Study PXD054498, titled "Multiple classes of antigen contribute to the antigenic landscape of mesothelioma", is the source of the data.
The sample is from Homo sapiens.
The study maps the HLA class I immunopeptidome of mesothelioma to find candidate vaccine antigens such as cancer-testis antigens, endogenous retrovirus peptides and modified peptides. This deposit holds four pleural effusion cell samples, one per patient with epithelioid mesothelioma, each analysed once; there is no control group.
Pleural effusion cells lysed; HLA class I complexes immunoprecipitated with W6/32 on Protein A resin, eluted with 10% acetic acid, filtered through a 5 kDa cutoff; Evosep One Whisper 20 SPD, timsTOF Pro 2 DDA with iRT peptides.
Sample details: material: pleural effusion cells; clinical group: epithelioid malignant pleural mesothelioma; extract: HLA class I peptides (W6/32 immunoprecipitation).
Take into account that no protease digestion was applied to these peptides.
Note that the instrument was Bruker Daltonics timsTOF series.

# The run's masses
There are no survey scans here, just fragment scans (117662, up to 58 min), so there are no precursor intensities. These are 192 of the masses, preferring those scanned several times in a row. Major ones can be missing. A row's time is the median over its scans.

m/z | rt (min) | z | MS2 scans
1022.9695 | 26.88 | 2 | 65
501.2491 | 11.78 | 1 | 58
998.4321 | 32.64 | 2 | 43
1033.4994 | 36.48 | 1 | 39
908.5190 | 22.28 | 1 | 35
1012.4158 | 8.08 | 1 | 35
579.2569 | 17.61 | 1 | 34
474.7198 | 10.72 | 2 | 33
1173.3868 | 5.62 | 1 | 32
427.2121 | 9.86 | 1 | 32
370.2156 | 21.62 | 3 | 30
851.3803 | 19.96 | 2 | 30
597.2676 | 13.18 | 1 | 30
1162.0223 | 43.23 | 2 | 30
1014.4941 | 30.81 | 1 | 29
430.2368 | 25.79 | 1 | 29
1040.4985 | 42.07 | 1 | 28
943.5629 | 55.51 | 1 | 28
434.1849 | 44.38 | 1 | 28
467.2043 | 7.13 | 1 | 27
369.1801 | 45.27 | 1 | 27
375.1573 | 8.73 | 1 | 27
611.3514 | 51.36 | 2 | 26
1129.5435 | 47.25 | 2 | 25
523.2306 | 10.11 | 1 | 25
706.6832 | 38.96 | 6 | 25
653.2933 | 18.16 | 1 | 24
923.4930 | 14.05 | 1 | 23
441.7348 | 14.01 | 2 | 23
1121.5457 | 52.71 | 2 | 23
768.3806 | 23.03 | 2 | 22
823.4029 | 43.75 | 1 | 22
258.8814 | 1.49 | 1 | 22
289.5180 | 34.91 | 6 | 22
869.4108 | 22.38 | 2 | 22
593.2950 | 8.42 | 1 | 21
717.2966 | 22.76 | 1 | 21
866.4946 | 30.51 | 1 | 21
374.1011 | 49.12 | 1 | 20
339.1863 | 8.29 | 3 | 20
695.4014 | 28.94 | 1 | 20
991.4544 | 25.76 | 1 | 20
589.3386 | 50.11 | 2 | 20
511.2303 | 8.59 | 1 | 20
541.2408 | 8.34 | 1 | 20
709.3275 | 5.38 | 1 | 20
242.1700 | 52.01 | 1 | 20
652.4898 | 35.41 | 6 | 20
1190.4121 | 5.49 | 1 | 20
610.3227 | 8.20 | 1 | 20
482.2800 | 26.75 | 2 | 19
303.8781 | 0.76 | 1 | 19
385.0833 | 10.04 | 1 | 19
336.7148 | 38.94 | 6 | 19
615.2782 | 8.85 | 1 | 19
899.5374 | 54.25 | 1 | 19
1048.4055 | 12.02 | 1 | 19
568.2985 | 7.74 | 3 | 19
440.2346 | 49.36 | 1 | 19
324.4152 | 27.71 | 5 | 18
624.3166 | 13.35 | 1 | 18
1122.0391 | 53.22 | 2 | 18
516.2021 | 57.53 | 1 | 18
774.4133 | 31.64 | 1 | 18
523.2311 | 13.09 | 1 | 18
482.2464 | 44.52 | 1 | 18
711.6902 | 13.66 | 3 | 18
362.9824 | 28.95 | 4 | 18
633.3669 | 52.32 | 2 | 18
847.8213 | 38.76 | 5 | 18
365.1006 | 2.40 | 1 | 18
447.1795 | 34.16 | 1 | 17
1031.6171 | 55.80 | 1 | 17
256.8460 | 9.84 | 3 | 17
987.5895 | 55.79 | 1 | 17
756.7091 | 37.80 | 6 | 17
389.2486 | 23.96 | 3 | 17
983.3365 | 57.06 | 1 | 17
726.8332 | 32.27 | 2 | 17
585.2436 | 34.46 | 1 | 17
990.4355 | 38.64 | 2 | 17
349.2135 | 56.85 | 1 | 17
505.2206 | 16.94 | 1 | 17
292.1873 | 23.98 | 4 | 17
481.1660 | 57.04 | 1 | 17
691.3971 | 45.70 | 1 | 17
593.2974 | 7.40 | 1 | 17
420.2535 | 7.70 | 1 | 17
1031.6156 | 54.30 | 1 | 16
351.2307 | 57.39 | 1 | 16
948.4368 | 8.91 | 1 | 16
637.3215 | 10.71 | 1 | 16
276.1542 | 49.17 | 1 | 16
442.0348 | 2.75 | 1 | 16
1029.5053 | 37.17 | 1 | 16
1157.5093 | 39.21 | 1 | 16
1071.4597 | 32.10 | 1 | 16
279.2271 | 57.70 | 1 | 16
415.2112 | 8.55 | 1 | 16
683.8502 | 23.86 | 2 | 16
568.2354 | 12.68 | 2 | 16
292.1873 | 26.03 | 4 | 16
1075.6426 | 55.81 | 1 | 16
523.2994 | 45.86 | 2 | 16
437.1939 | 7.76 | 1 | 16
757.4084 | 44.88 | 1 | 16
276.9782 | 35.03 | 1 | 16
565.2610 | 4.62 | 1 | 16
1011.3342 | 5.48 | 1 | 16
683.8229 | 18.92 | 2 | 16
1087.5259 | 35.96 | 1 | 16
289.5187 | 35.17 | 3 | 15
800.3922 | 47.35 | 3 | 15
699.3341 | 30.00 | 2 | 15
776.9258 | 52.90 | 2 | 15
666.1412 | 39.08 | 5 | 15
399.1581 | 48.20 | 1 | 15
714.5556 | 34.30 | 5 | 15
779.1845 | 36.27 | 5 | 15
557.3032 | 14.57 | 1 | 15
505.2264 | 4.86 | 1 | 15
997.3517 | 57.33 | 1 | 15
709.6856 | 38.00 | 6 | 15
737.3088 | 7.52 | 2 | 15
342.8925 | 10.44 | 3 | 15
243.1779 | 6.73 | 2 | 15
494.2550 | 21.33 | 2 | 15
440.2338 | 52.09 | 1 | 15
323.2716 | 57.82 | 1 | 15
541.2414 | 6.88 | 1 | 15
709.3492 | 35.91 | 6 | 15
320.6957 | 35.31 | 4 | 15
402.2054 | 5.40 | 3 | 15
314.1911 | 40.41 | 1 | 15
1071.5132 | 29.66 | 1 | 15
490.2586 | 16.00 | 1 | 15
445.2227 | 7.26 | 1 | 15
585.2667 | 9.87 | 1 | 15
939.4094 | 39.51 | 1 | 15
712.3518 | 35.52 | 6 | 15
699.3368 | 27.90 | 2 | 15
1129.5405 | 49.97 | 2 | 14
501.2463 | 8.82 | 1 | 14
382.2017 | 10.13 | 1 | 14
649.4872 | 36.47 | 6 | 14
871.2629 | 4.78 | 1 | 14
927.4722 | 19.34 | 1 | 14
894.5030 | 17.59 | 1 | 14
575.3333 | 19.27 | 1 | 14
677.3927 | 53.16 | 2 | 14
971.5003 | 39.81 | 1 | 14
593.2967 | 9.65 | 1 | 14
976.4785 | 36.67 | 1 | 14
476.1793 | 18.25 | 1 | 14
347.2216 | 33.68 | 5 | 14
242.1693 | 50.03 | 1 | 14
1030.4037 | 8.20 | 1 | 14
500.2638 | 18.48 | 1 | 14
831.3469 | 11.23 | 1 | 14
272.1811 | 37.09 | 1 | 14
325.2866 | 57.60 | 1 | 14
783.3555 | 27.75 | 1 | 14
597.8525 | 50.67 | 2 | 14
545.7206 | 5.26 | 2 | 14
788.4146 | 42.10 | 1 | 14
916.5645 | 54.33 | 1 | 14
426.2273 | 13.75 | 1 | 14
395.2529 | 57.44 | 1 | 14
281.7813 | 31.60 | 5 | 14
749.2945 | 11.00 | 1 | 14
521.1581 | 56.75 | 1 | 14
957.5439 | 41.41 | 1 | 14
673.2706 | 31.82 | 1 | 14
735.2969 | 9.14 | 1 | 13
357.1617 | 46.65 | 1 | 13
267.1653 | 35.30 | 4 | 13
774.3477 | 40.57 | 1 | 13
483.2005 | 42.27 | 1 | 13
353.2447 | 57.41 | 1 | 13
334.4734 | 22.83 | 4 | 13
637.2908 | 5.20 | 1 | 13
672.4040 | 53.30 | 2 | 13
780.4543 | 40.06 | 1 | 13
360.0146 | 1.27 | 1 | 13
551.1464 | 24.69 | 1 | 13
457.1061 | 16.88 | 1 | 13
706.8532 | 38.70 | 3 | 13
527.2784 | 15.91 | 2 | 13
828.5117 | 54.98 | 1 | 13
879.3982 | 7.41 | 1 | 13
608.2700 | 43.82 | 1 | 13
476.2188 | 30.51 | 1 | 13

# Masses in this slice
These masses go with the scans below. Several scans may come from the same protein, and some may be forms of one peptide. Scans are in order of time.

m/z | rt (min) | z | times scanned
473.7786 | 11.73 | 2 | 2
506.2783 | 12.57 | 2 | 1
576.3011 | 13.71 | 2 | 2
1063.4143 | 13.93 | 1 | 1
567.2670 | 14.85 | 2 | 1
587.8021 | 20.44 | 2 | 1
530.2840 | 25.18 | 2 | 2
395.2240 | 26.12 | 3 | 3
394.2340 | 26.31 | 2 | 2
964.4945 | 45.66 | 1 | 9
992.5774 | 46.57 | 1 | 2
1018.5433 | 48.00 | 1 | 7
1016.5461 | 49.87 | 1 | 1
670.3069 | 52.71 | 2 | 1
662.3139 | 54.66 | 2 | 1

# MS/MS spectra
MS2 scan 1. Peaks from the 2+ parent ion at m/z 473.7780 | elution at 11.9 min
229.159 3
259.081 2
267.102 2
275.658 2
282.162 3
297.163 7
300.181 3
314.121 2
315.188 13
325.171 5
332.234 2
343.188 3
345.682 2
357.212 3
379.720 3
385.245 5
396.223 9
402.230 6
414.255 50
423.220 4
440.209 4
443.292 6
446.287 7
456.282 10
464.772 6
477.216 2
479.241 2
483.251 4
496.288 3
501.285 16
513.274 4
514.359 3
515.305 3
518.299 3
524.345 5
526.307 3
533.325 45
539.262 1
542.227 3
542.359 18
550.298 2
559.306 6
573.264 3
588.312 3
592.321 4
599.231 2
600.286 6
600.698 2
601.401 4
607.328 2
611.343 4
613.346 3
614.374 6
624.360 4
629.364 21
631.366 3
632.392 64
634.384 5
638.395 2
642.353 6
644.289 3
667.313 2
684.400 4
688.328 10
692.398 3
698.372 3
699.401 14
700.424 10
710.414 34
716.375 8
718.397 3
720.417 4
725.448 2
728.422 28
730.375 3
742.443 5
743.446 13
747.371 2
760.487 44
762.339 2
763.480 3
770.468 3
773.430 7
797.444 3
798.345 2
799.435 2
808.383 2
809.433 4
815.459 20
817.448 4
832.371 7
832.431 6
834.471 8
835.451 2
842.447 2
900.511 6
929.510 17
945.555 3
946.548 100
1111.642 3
Interpreted peaks:
446.287  y4+
533.325  y5+ +S
632.392  y6+ +V
760.487  y7+ +K
629.364  b6+
315.188  b6++
728.422  b7+ +V
815.459  b8+ +S
515.305  y5-H2O+
614.374  y6-H2O+
743.446  y7-NH3+
396.223  b4-H2O+
483.251  b5-H2O+
611.343  b6-H2O+
710.414  b7-H2O+
797.444  b8-H2O+
700.424  a7+
464.772  precursor-H2O++
946.548  precursor+
357.212  int(EKV)
402.230  int(SKVS)
443.292  int(KVSK)
Peptide call: GEKVSKVSL
Posterior probability: 0.99
From: Kinesin-like protein KIF13A (KIF13A, Q9H1H9)

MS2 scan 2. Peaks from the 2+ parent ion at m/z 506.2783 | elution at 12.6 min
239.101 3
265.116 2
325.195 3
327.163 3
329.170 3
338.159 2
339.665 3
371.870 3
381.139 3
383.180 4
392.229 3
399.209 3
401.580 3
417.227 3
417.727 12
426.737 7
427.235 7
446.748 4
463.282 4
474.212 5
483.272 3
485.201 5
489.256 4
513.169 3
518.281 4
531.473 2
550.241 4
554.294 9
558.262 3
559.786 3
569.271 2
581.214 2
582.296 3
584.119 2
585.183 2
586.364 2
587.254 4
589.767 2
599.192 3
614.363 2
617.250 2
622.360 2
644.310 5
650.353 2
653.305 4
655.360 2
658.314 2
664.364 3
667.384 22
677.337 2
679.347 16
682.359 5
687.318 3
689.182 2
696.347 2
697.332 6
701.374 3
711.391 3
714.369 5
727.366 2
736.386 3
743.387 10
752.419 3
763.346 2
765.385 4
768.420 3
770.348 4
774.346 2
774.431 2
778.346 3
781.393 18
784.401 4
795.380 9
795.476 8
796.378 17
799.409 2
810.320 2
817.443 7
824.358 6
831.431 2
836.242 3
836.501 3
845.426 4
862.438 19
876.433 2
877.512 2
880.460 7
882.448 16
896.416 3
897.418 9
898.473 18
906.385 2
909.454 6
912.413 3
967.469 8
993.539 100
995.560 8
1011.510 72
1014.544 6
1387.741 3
Interpreted peaks: no ion series assigned
Peptide call: no peptide assigned

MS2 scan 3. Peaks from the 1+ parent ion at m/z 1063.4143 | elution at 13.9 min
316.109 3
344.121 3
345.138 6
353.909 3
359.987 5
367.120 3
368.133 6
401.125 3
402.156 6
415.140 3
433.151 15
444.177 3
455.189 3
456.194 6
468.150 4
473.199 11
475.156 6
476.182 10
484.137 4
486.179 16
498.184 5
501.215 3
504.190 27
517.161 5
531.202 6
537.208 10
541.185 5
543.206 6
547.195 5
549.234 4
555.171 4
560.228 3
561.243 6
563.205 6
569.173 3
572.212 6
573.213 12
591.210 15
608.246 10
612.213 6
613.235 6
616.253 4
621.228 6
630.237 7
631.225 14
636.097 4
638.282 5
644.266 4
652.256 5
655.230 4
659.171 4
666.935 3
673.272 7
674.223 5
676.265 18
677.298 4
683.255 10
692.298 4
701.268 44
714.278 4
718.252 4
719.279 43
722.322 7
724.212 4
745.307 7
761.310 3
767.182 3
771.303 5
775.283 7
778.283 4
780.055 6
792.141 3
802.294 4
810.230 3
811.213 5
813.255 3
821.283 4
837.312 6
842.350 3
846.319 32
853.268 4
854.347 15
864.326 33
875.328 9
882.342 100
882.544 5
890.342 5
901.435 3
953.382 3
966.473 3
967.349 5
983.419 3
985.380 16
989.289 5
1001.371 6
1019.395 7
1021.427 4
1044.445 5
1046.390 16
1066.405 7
Interpreted peaks:
345.138  y2+ +YY
473.199  y3+ +Q
560.228  y4+ +S
875.328  y7+ +EDA
433.151  b4+
504.190  b5+ +A
591.210  b6+ +S
719.279  b7+ +Q
882.342  b8+ +Y
455.189  y3-H2O+
543.206  y4-NH3+
613.235  y5-H2O+
415.140  b4-H2O+
486.179  b5-H2O+
573.213  b6-H2O+
701.268  b7-H2O+
864.326  b8-H2O+
854.347  a8+
1046.390  precursor-NH3+
316.109  int(EDA)
402.156  int(DASQ)
Peptide call: STEDASQYY
Posterior probability: 0.99
From: Tyrosine-protein phosphatase non-receptor type 3 (PTPN3, P26045)

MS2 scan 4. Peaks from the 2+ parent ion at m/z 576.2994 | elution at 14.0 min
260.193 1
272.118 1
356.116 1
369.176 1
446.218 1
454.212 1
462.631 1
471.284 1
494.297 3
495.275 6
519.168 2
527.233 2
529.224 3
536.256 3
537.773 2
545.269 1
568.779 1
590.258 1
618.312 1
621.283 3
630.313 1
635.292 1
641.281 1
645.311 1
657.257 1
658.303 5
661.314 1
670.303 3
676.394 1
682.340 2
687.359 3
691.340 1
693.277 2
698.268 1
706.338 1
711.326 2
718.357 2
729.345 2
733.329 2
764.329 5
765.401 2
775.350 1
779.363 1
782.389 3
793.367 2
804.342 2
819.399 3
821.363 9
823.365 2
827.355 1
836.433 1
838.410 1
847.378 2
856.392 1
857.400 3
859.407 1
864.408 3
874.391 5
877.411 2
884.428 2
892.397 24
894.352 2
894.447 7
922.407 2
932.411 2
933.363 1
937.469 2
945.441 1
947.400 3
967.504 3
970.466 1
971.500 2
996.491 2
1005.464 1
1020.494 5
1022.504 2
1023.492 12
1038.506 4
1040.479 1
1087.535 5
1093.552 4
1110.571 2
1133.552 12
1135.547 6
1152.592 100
Interpreted peaks:
260.193  y2+ +KL
494.297  y4+ +YA
765.401  y7+ +AAE
894.447  y8+ +E
1023.492  y9+ +E
658.303  b6+
821.363  b7+ +Y
892.397  b8+ +A
1020.494  b9+ +K
877.411  y8-NH3+
1005.464  y9-H2O+
369.176  b3-H2O+
641.281  b6-NH3+
804.342  b7-NH3+
874.391  b8-H2O+
630.313  a6+
793.367  a7+
864.408  a8+
272.118  int(EAA)
Peptide call: KEEAAEYAKL
Posterior probability: 0.99
From: Small ribosomal subunit protein eS6 (RPS6, P62753)

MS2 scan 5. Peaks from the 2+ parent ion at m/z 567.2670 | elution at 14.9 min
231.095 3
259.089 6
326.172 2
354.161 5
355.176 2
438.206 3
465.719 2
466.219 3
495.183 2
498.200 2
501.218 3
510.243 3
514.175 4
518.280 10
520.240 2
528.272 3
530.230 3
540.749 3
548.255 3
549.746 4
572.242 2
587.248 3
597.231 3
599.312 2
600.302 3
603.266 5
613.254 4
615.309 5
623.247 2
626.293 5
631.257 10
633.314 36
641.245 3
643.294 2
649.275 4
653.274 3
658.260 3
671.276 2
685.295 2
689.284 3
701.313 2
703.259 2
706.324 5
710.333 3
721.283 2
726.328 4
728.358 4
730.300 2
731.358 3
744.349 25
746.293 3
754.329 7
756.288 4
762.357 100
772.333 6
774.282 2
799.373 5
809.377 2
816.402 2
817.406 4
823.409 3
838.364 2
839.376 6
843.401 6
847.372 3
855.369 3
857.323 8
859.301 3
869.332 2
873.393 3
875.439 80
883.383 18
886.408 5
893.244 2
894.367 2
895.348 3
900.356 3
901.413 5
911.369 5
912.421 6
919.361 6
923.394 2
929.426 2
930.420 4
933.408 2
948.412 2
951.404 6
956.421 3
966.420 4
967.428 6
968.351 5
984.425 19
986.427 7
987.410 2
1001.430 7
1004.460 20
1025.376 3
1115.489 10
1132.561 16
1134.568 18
Interpreted peaks:
518.280  y4+
633.314  y5+ +D
762.357  y6+ +E
875.439  y7+ +I
438.206  y7++
1004.460  y8+ +E
259.089  b2+ +EE
501.218  b4+ +IE
772.333  b6+ +DR
901.413  b7+ +E
615.309  y5-H2O+
744.349  y6-H2O+
354.161  b3-H2O+
754.329  b6-H2O+
883.383  b7-H2O+
984.425  b8-H2O+
231.095  a2+
873.393  a7+
Peptide call: EEIEDRETL
Posterior probability: 0.99
From: Kinesin-like protein KIF13A (KIF13A, Q9H1H9)

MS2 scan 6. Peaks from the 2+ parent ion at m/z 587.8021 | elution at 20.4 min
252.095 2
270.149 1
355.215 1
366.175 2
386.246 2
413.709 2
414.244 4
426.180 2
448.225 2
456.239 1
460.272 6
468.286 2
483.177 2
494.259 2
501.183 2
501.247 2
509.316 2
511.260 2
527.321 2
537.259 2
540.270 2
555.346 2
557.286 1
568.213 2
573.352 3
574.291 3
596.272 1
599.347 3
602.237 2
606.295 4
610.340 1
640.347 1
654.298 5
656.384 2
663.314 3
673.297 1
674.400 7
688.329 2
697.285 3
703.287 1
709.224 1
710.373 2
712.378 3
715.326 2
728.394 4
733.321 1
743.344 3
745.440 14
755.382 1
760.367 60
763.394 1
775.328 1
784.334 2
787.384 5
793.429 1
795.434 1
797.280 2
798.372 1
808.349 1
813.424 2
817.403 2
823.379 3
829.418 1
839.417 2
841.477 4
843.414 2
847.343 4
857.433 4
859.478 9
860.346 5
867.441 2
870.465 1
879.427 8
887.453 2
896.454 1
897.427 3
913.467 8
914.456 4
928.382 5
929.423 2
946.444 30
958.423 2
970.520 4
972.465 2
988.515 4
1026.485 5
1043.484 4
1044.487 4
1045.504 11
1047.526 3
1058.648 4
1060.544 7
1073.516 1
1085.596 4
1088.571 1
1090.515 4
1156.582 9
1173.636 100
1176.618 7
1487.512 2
Interpreted peaks:
460.272  y4+
573.352  y5+ +L
674.400  y6+ +T
745.440  y7+ +A
859.478  y8+ +N
988.515  y9+ +E
501.183  b5+
602.237  b6+ +T
715.326  b7+ +L
843.414  b8+ +K
914.456  b9+ +A
1043.484  b10+ +E
555.346  y5-H2O+
656.384  y6-H2O+
728.394  y7-NH3+
841.477  y8-H2O+
970.520  y9-H2O+
483.177  b5-H2O+
896.454  b9-H2O+
897.427  b9-NH3+
1026.485  b10-NH3+
1044.487  b10+ M+1
Peptide call: GEENATLKAEL
Posterior probability: 0.99
From: Nuclear factor interleukin-3-regulated protein (NFIL3, Q16649)

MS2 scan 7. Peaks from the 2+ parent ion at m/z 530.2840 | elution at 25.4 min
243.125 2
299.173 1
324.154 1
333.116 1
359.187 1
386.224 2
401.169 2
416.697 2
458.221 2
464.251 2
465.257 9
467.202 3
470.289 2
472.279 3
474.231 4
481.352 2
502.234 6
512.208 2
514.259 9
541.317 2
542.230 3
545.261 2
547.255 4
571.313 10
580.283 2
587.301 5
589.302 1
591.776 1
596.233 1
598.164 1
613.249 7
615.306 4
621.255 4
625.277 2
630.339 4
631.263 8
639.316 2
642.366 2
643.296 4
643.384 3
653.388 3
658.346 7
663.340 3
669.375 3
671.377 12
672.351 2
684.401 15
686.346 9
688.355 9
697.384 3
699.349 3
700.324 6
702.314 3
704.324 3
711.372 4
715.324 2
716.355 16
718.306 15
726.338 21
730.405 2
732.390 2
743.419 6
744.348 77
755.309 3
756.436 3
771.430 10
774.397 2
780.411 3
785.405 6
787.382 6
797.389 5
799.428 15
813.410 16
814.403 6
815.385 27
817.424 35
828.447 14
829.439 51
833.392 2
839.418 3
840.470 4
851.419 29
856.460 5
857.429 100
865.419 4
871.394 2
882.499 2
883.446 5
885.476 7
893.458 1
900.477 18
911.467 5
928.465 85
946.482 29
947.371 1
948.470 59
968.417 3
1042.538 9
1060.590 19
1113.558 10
Interpreted peaks:
817.424  y7+
946.482  y8+ +E
243.125  b2+ +IE
514.259  b4+ +DR
643.296  b5+ +E
744.348  b6+ +T
857.429  b7+ +L
928.465  b8+ +A
684.401  y6-H2O+
799.428  y7-H2O+
625.277  b5-H2O+
726.338  b6-H2O+
839.418  b7-H2O+
615.306  a5+
716.355  a6+
829.439  a7+
900.477  a8+
401.169  int(EDR)
Peptide call: IEDRETLAL
Posterior probability: 0.99
From: Kinesin-like protein KIF13A (KIF13A, Q9H1H9)

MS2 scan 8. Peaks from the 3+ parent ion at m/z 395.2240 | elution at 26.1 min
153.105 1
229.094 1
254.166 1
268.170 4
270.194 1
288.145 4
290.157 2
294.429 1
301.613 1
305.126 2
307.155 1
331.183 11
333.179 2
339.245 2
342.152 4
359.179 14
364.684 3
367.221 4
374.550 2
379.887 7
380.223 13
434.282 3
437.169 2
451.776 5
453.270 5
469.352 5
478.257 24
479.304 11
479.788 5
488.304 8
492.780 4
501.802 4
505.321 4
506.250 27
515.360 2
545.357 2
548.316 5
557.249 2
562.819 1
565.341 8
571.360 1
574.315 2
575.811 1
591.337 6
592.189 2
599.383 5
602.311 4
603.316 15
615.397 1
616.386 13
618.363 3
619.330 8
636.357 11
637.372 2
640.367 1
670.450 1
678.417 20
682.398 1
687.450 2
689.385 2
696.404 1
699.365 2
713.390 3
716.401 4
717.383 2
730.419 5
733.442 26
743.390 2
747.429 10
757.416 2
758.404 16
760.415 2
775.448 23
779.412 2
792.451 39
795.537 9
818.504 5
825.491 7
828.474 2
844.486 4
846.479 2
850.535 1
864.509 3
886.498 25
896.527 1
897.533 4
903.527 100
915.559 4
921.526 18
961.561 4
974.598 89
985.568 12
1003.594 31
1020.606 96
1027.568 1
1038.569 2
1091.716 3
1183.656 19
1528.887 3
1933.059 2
Interpreted peaks:
565.341  y4+
678.417  y5+ +L
825.491  y6+ +F
896.527  y7+ +A
1027.568  y8+ +M
288.145  b2+ +RM
359.179  b3+ +A
506.250  b4+ +F
619.330  b5+ +L
903.527  b7+ +RK
501.802  b8++ +V
548.316  y4-NH3+
342.152  b3-NH3+
602.311  b5-NH3+
757.416  b6-H2O+
758.404  b6-NH3+
886.498  b7-NH3+
985.568  b8-NH3+
478.257  a4+
591.337  a5+
1183.656  precursor+
545.357  int(FLRK)
Peptide call: RMAFLRKVY
Posterior probability: 0.99
From: Protein lifeguard 4 (TMBIM4, Q9HC24)

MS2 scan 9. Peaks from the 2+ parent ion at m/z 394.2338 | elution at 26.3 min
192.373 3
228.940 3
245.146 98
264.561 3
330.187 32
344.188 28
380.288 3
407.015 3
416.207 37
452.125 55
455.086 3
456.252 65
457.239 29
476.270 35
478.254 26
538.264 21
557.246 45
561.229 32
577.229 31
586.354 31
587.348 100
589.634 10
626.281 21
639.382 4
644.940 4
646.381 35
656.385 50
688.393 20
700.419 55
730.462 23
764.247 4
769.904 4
Interpreted peaks: no ion series assigned
Peptide call: unidentified

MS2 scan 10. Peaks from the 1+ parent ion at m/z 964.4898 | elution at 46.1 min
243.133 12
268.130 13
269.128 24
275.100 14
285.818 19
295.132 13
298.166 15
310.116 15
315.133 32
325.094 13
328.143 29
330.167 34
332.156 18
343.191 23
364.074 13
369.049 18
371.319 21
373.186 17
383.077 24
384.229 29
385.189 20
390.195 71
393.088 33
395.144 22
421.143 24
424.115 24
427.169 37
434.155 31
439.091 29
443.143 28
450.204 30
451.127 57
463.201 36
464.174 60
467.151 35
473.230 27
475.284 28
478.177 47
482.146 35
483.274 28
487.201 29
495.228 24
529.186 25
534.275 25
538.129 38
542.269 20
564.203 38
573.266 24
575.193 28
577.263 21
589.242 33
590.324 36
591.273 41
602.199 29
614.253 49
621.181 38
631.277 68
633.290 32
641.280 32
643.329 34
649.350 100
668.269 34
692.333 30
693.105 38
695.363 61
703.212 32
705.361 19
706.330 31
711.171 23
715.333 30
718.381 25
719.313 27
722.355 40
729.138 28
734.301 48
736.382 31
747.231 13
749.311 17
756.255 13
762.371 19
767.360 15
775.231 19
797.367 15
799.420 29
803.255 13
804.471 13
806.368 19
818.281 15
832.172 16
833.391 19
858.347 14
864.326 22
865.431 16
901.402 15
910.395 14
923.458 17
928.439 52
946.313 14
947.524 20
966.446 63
Interpreted peaks:
722.355  y7+
243.133  b2+ +LE
390.195  b3+ +F
590.324  b5+ +IS
705.361  b6+ +D
762.371  b7+ +G
833.391  b8+ +A
Peptide call: LEFISDGAL
Posterior probability: 0.90
From: Kinesin-like protein KIF13A (KIF13A, Q9H1H9)
Likely interfering peptide: VESPLSVSF, 1+, precursor 964.49. Ions: y6+ 649.350, y7+ 736.382, b8+ 799.420, y8+ 865.431

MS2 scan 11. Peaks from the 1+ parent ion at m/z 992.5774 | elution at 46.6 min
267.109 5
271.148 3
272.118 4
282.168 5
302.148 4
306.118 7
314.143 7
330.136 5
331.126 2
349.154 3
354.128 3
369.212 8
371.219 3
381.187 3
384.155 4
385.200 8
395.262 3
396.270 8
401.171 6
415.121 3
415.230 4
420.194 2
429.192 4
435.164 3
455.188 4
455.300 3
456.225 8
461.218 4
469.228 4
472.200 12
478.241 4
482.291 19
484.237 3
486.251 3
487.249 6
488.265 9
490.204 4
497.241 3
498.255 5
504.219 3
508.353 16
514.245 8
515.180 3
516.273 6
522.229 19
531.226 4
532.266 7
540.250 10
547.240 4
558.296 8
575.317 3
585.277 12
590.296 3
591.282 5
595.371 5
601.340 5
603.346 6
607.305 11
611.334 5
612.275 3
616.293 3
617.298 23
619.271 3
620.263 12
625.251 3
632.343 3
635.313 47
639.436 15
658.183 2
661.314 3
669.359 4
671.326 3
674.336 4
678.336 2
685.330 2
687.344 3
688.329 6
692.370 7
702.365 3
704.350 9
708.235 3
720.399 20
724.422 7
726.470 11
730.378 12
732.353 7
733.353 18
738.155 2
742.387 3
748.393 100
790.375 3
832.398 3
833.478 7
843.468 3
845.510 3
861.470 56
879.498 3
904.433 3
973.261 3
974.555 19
Interpreted peaks:
639.436  y6+
726.470  y7+ +S
267.109  b2+ +HE
354.128  b3+ +S
522.229  b5+ +PA
635.313  b6+ +L
748.393  b7+ +I
861.470  b8+ +L
504.219  b5-H2O+
617.298  b6-H2O+
730.378  b7-H2O+
843.468  b8-H2O+
720.399  a7+
833.478  a8+
974.555  precursor-H2O+
369.212  int(SPAL)
395.262  int(PALI)
508.353  int(PALIL)
Peptide call: HESPALILL
Posterior probability: 0.99
From: Protein lifeguard 4 (TMBIM4, Q9HC24)
Likely interfering peptide: AEAIEAFQL, 1+, precursor 991.50. Ions: b3+ 272.118, b4+ 385.200, b5+ 514.245, b6+ 585.277, y5+ 607.305, b7+ 732.353

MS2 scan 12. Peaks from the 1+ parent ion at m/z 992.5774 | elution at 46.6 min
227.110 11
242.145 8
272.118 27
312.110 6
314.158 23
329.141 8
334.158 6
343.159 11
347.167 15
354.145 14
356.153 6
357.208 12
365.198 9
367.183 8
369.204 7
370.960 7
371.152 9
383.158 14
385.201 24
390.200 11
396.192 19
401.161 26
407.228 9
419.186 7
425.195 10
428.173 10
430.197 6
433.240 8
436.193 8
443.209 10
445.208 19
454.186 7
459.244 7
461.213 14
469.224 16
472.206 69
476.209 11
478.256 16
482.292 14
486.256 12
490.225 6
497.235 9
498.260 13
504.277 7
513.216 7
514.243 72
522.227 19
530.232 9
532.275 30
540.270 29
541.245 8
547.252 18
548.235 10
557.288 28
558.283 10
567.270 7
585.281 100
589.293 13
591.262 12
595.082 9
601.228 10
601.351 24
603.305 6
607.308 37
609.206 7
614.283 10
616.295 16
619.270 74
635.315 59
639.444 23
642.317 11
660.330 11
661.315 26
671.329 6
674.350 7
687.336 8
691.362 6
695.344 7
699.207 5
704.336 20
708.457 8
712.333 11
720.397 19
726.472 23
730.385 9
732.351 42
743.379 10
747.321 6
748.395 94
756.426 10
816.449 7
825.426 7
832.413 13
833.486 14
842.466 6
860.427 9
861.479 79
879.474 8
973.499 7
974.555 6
Same precursor as scan 11 and at about the same time. Recurring here: that scan's b5+, b6+, b7+, b8+, y6+ and y7+.
Interpreted peaks:
639.444  y6+
726.472  y7+ +S
354.145  b3+ +HES
522.227  b5+ +PA
635.315  b6+ +L
748.395  b7+ +I
861.479  b8+ +L
708.457  y7-H2O+
730.385  b7-H2O+
833.486  a8+
974.555  precursor-H2O+
Peptide call: HESPALILL
Posterior probability: 0.99
From: Protein lifeguard 4 (TMBIM4, Q9HC24)
Likely interfering peptide: AEAIEAFQL, 1+, precursor 991.50. Ions: b3+ 272.118, b4+ 385.201, y3+ 407.228, b5+ 514.243, b6+ 585.281, y5+ 607.308, y6+ 720.397, b7+ 732.351

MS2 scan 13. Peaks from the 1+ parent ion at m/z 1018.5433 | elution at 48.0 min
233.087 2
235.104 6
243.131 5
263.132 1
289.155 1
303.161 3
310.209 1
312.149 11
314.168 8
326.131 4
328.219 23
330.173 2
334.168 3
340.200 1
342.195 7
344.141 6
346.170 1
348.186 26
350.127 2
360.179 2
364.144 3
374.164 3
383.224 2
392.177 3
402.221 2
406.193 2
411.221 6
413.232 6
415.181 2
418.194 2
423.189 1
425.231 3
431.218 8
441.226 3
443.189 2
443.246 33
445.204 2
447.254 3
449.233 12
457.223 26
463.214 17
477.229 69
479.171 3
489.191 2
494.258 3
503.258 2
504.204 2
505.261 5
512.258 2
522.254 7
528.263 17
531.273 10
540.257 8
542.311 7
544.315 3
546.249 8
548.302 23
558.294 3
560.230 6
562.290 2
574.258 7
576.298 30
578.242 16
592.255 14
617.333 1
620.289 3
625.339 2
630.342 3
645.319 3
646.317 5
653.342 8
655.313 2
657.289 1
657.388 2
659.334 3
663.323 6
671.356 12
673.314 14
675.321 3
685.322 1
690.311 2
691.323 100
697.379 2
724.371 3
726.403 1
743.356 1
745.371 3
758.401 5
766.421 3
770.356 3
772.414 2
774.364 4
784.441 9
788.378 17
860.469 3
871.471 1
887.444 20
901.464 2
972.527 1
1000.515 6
Interpreted peaks:
328.219  y3+ +PVL
443.246  y4+ +D
542.311  y5+ +V
671.356  y6+ +E
784.441  y7+ +I
235.104  b2+ +YA
348.186  b3+ +I
477.229  b4+ +E
576.298  b5+ +V
691.323  b6+ +D
788.378  b7+ +P
887.444  b8+ +V
310.209  y3-H2O+
425.231  y4-H2O+
653.342  y6-H2O+
766.421  y7-H2O+
558.294  b5-H2O+
673.314  b6-H2O+
770.356  b7-H2O+
449.233  a4+
548.302  a5+
663.323  a6+
1000.515  precursor-H2O+
243.131  int(IE)
312.149  int(VDP)
314.168  int(AIE)
326.131  int(EVD-H2O)
342.195  int(IEV)
344.141  int(EVD)
411.221  int(VDPV)
413.232  int(AIEV)
457.223  int(IEVD)
Peptide call: YAIEVDPVL
Posterior probability: 0.99
From: Cytosolic 5'-nucleotidase 3A (NT5C3A, Q9H0P0)

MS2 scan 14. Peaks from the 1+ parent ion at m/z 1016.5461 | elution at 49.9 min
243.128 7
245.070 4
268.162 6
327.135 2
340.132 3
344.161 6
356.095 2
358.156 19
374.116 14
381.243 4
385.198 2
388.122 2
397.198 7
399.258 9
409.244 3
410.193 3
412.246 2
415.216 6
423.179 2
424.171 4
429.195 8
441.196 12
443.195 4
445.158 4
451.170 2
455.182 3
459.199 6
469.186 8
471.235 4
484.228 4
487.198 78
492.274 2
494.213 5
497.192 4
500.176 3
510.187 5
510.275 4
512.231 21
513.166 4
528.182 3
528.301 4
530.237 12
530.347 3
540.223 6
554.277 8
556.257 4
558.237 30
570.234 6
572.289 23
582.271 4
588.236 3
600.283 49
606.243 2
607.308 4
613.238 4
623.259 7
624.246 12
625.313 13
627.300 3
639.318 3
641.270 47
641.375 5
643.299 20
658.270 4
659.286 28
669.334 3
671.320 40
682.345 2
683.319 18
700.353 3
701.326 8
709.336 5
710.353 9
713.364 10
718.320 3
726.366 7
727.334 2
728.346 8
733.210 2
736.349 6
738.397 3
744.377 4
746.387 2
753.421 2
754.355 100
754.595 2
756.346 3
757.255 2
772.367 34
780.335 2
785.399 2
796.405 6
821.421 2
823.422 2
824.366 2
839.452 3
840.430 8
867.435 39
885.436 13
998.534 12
Interpreted peaks:
530.347  y5+
358.156  b3+ +EEV
487.198  b4+ +E
600.283  b5+ +I
701.326  b6+ +T
772.367  b7+ +A
885.436  b8+ +L
399.258  y4-H2O+
641.375  y6-H2O+
469.186  b4-H2O+
582.271  b5-H2O+
683.319  b6-H2O+
754.355  b7-H2O+
867.435  b8-H2O+
459.199  a4+
572.289  a5+
744.377  a7+
998.534  precursor-H2O+
243.128  int(EI)
415.216  int(EITA)
471.235  int(EVEI)
Peptide call: EEVEITALI
Posterior probability: 0.65
Close rivals: IEDEIATIL (0.25)
Different peptides fit this precursor.

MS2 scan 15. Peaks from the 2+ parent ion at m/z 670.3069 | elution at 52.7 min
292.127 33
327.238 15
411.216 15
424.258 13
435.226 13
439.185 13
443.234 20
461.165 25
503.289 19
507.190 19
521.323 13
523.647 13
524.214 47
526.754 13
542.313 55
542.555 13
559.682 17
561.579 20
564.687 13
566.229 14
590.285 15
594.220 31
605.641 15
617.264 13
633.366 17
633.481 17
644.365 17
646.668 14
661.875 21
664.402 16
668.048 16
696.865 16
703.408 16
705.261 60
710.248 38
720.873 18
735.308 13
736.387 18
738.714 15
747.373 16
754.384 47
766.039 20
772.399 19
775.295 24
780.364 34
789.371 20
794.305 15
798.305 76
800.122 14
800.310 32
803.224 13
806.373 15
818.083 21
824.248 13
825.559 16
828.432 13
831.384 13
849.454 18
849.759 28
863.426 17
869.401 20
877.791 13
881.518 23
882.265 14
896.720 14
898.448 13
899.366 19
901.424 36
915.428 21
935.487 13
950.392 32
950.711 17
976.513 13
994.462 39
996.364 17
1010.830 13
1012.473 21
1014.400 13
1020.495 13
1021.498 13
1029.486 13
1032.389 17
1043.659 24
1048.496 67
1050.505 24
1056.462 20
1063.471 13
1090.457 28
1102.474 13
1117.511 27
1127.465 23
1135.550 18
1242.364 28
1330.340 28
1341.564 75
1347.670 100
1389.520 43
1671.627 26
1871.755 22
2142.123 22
Interpreted peaks:
292.127  y2+ +SW
439.185  y3+ +F
798.305  y6+ +PDM(+15.99)
899.366  y7+ +T
1014.400  y8+ +D
1127.465  y9+ +I
542.313  b5+
754.384  b7+ +PD
901.424  b8+ +M(+15.99)
1048.496  b9+ +F
950.392  y8-CH4SO+
996.364  y8-H2O+
1063.471  y9-CH4SO+
736.387  b7-H2O+
1117.511  b10-H2O+
1020.495  a9+
461.165  int(TPDM(+15.99))
507.190  int(PDM(+15.99)F)
594.220  int(PDM(+15.99)FS)
1021.498  a9+ M+1
Peptide call: VIIDTPDM(+15.99)FSW
Posterior probability: 0.99
From: GTPase IMAP family member 2 (GIMAP2, Q9UG22)

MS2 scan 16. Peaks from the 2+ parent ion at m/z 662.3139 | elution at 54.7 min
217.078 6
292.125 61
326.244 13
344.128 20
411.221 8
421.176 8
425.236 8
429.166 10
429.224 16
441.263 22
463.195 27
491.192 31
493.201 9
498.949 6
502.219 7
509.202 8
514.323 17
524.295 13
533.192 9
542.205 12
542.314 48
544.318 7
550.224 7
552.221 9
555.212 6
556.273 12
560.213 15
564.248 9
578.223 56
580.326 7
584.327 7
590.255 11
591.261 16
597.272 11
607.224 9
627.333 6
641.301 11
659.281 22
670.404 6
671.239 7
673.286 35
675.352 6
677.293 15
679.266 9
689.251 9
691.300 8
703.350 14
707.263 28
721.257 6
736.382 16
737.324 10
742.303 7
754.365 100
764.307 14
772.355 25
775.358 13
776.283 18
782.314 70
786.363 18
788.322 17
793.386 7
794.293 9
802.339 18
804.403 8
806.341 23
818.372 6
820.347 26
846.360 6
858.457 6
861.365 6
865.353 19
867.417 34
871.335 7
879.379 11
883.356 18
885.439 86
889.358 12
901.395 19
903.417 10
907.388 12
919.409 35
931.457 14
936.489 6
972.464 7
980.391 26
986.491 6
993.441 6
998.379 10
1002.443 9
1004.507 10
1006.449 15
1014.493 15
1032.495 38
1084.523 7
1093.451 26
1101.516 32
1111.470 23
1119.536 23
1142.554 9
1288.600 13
Against scan 15, this peptide measures about 15.99 Da lighter. Recurring here: that scan's b5+ and y2+. Shifted by that mass: that scan's b8+ to 885.439, b9+ to 1032.495, y6+ to 782.314, y9+ to 1111.470.
Interpreted peaks:
292.125  y2+ +SW
782.314  y6+
883.356  y7+ +T
998.379  y8+ +D
1111.470  y9+ +I
326.244  b3+ +VII
441.263  b4+ +D
542.314  b5+ +T
885.439  b8+ +PDM
1032.495  b9+ +F
1119.536  b10+ +S
421.176  y3-H2O+
552.221  y4-H2O+
764.307  y6-H2O+
865.353  y7-H2O+
980.391  y8-H2O+
1093.451  y9-H2O+
524.295  b5-H2O+
736.382  b7-H2O+
867.417  b8-H2O+
1014.493  b9-H2O+
1101.516  b10-H2O+
514.323  a5+
1004.507  a9+
344.128  int(PDM)
491.192  int(PDMF)
578.223  int(PDMFS)
Peptide call: VIIDTPDMFSW
Posterior probability: 0.99
From: GTPase IMAP family member 2 (GIMAP2, Q9UG22)

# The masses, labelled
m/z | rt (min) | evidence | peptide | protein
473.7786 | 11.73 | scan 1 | GEKVSKVSL | KIF13A
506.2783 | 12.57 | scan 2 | unlabelled | -
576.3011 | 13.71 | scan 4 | KEEAAEYAKL | RPS6
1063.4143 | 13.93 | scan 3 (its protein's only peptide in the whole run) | STEDASQYY | PTPN3 (rests on one peptide)
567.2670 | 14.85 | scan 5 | EEIEDRETL | KIF13A
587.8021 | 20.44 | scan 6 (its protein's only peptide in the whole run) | GEENATLKAEL | NFIL3 (rests on one peptide)
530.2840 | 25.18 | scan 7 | IEDRETLAL | KIF13A
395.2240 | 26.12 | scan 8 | RMAFLRKVY | TMBIM4
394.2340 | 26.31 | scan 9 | unlabelled | -
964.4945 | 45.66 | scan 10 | LEFISDGAL | KIF13A
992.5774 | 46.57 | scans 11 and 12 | HESPALILL | TMBIM4
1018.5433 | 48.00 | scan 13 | YAIEVDPVL | NT5C3A
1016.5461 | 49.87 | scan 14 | EEVEITALI (uncertain) | -
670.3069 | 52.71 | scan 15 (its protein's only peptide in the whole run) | VIIDTPDM(+15.99)FSW | GIMAP2 (rests on one peptide)
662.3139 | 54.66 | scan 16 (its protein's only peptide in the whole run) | VIIDTPDMFSW | GIMAP2 (rests on one peptide)

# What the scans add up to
- Scans 1, 5, 7 and 10: 4 peptides of Kinesin-like protein KIF13A (KIF13A, Q9H1H9). These scans cover residues 242-250, 941-949 and 1316-1326 of its 1805 residues.
- Scans 8, 11 and 12: 2 peptides of Protein lifeguard 4 (TMBIM4, Q9HC24). These scans cover residues 31-39 and 67-75 of its 238 residues.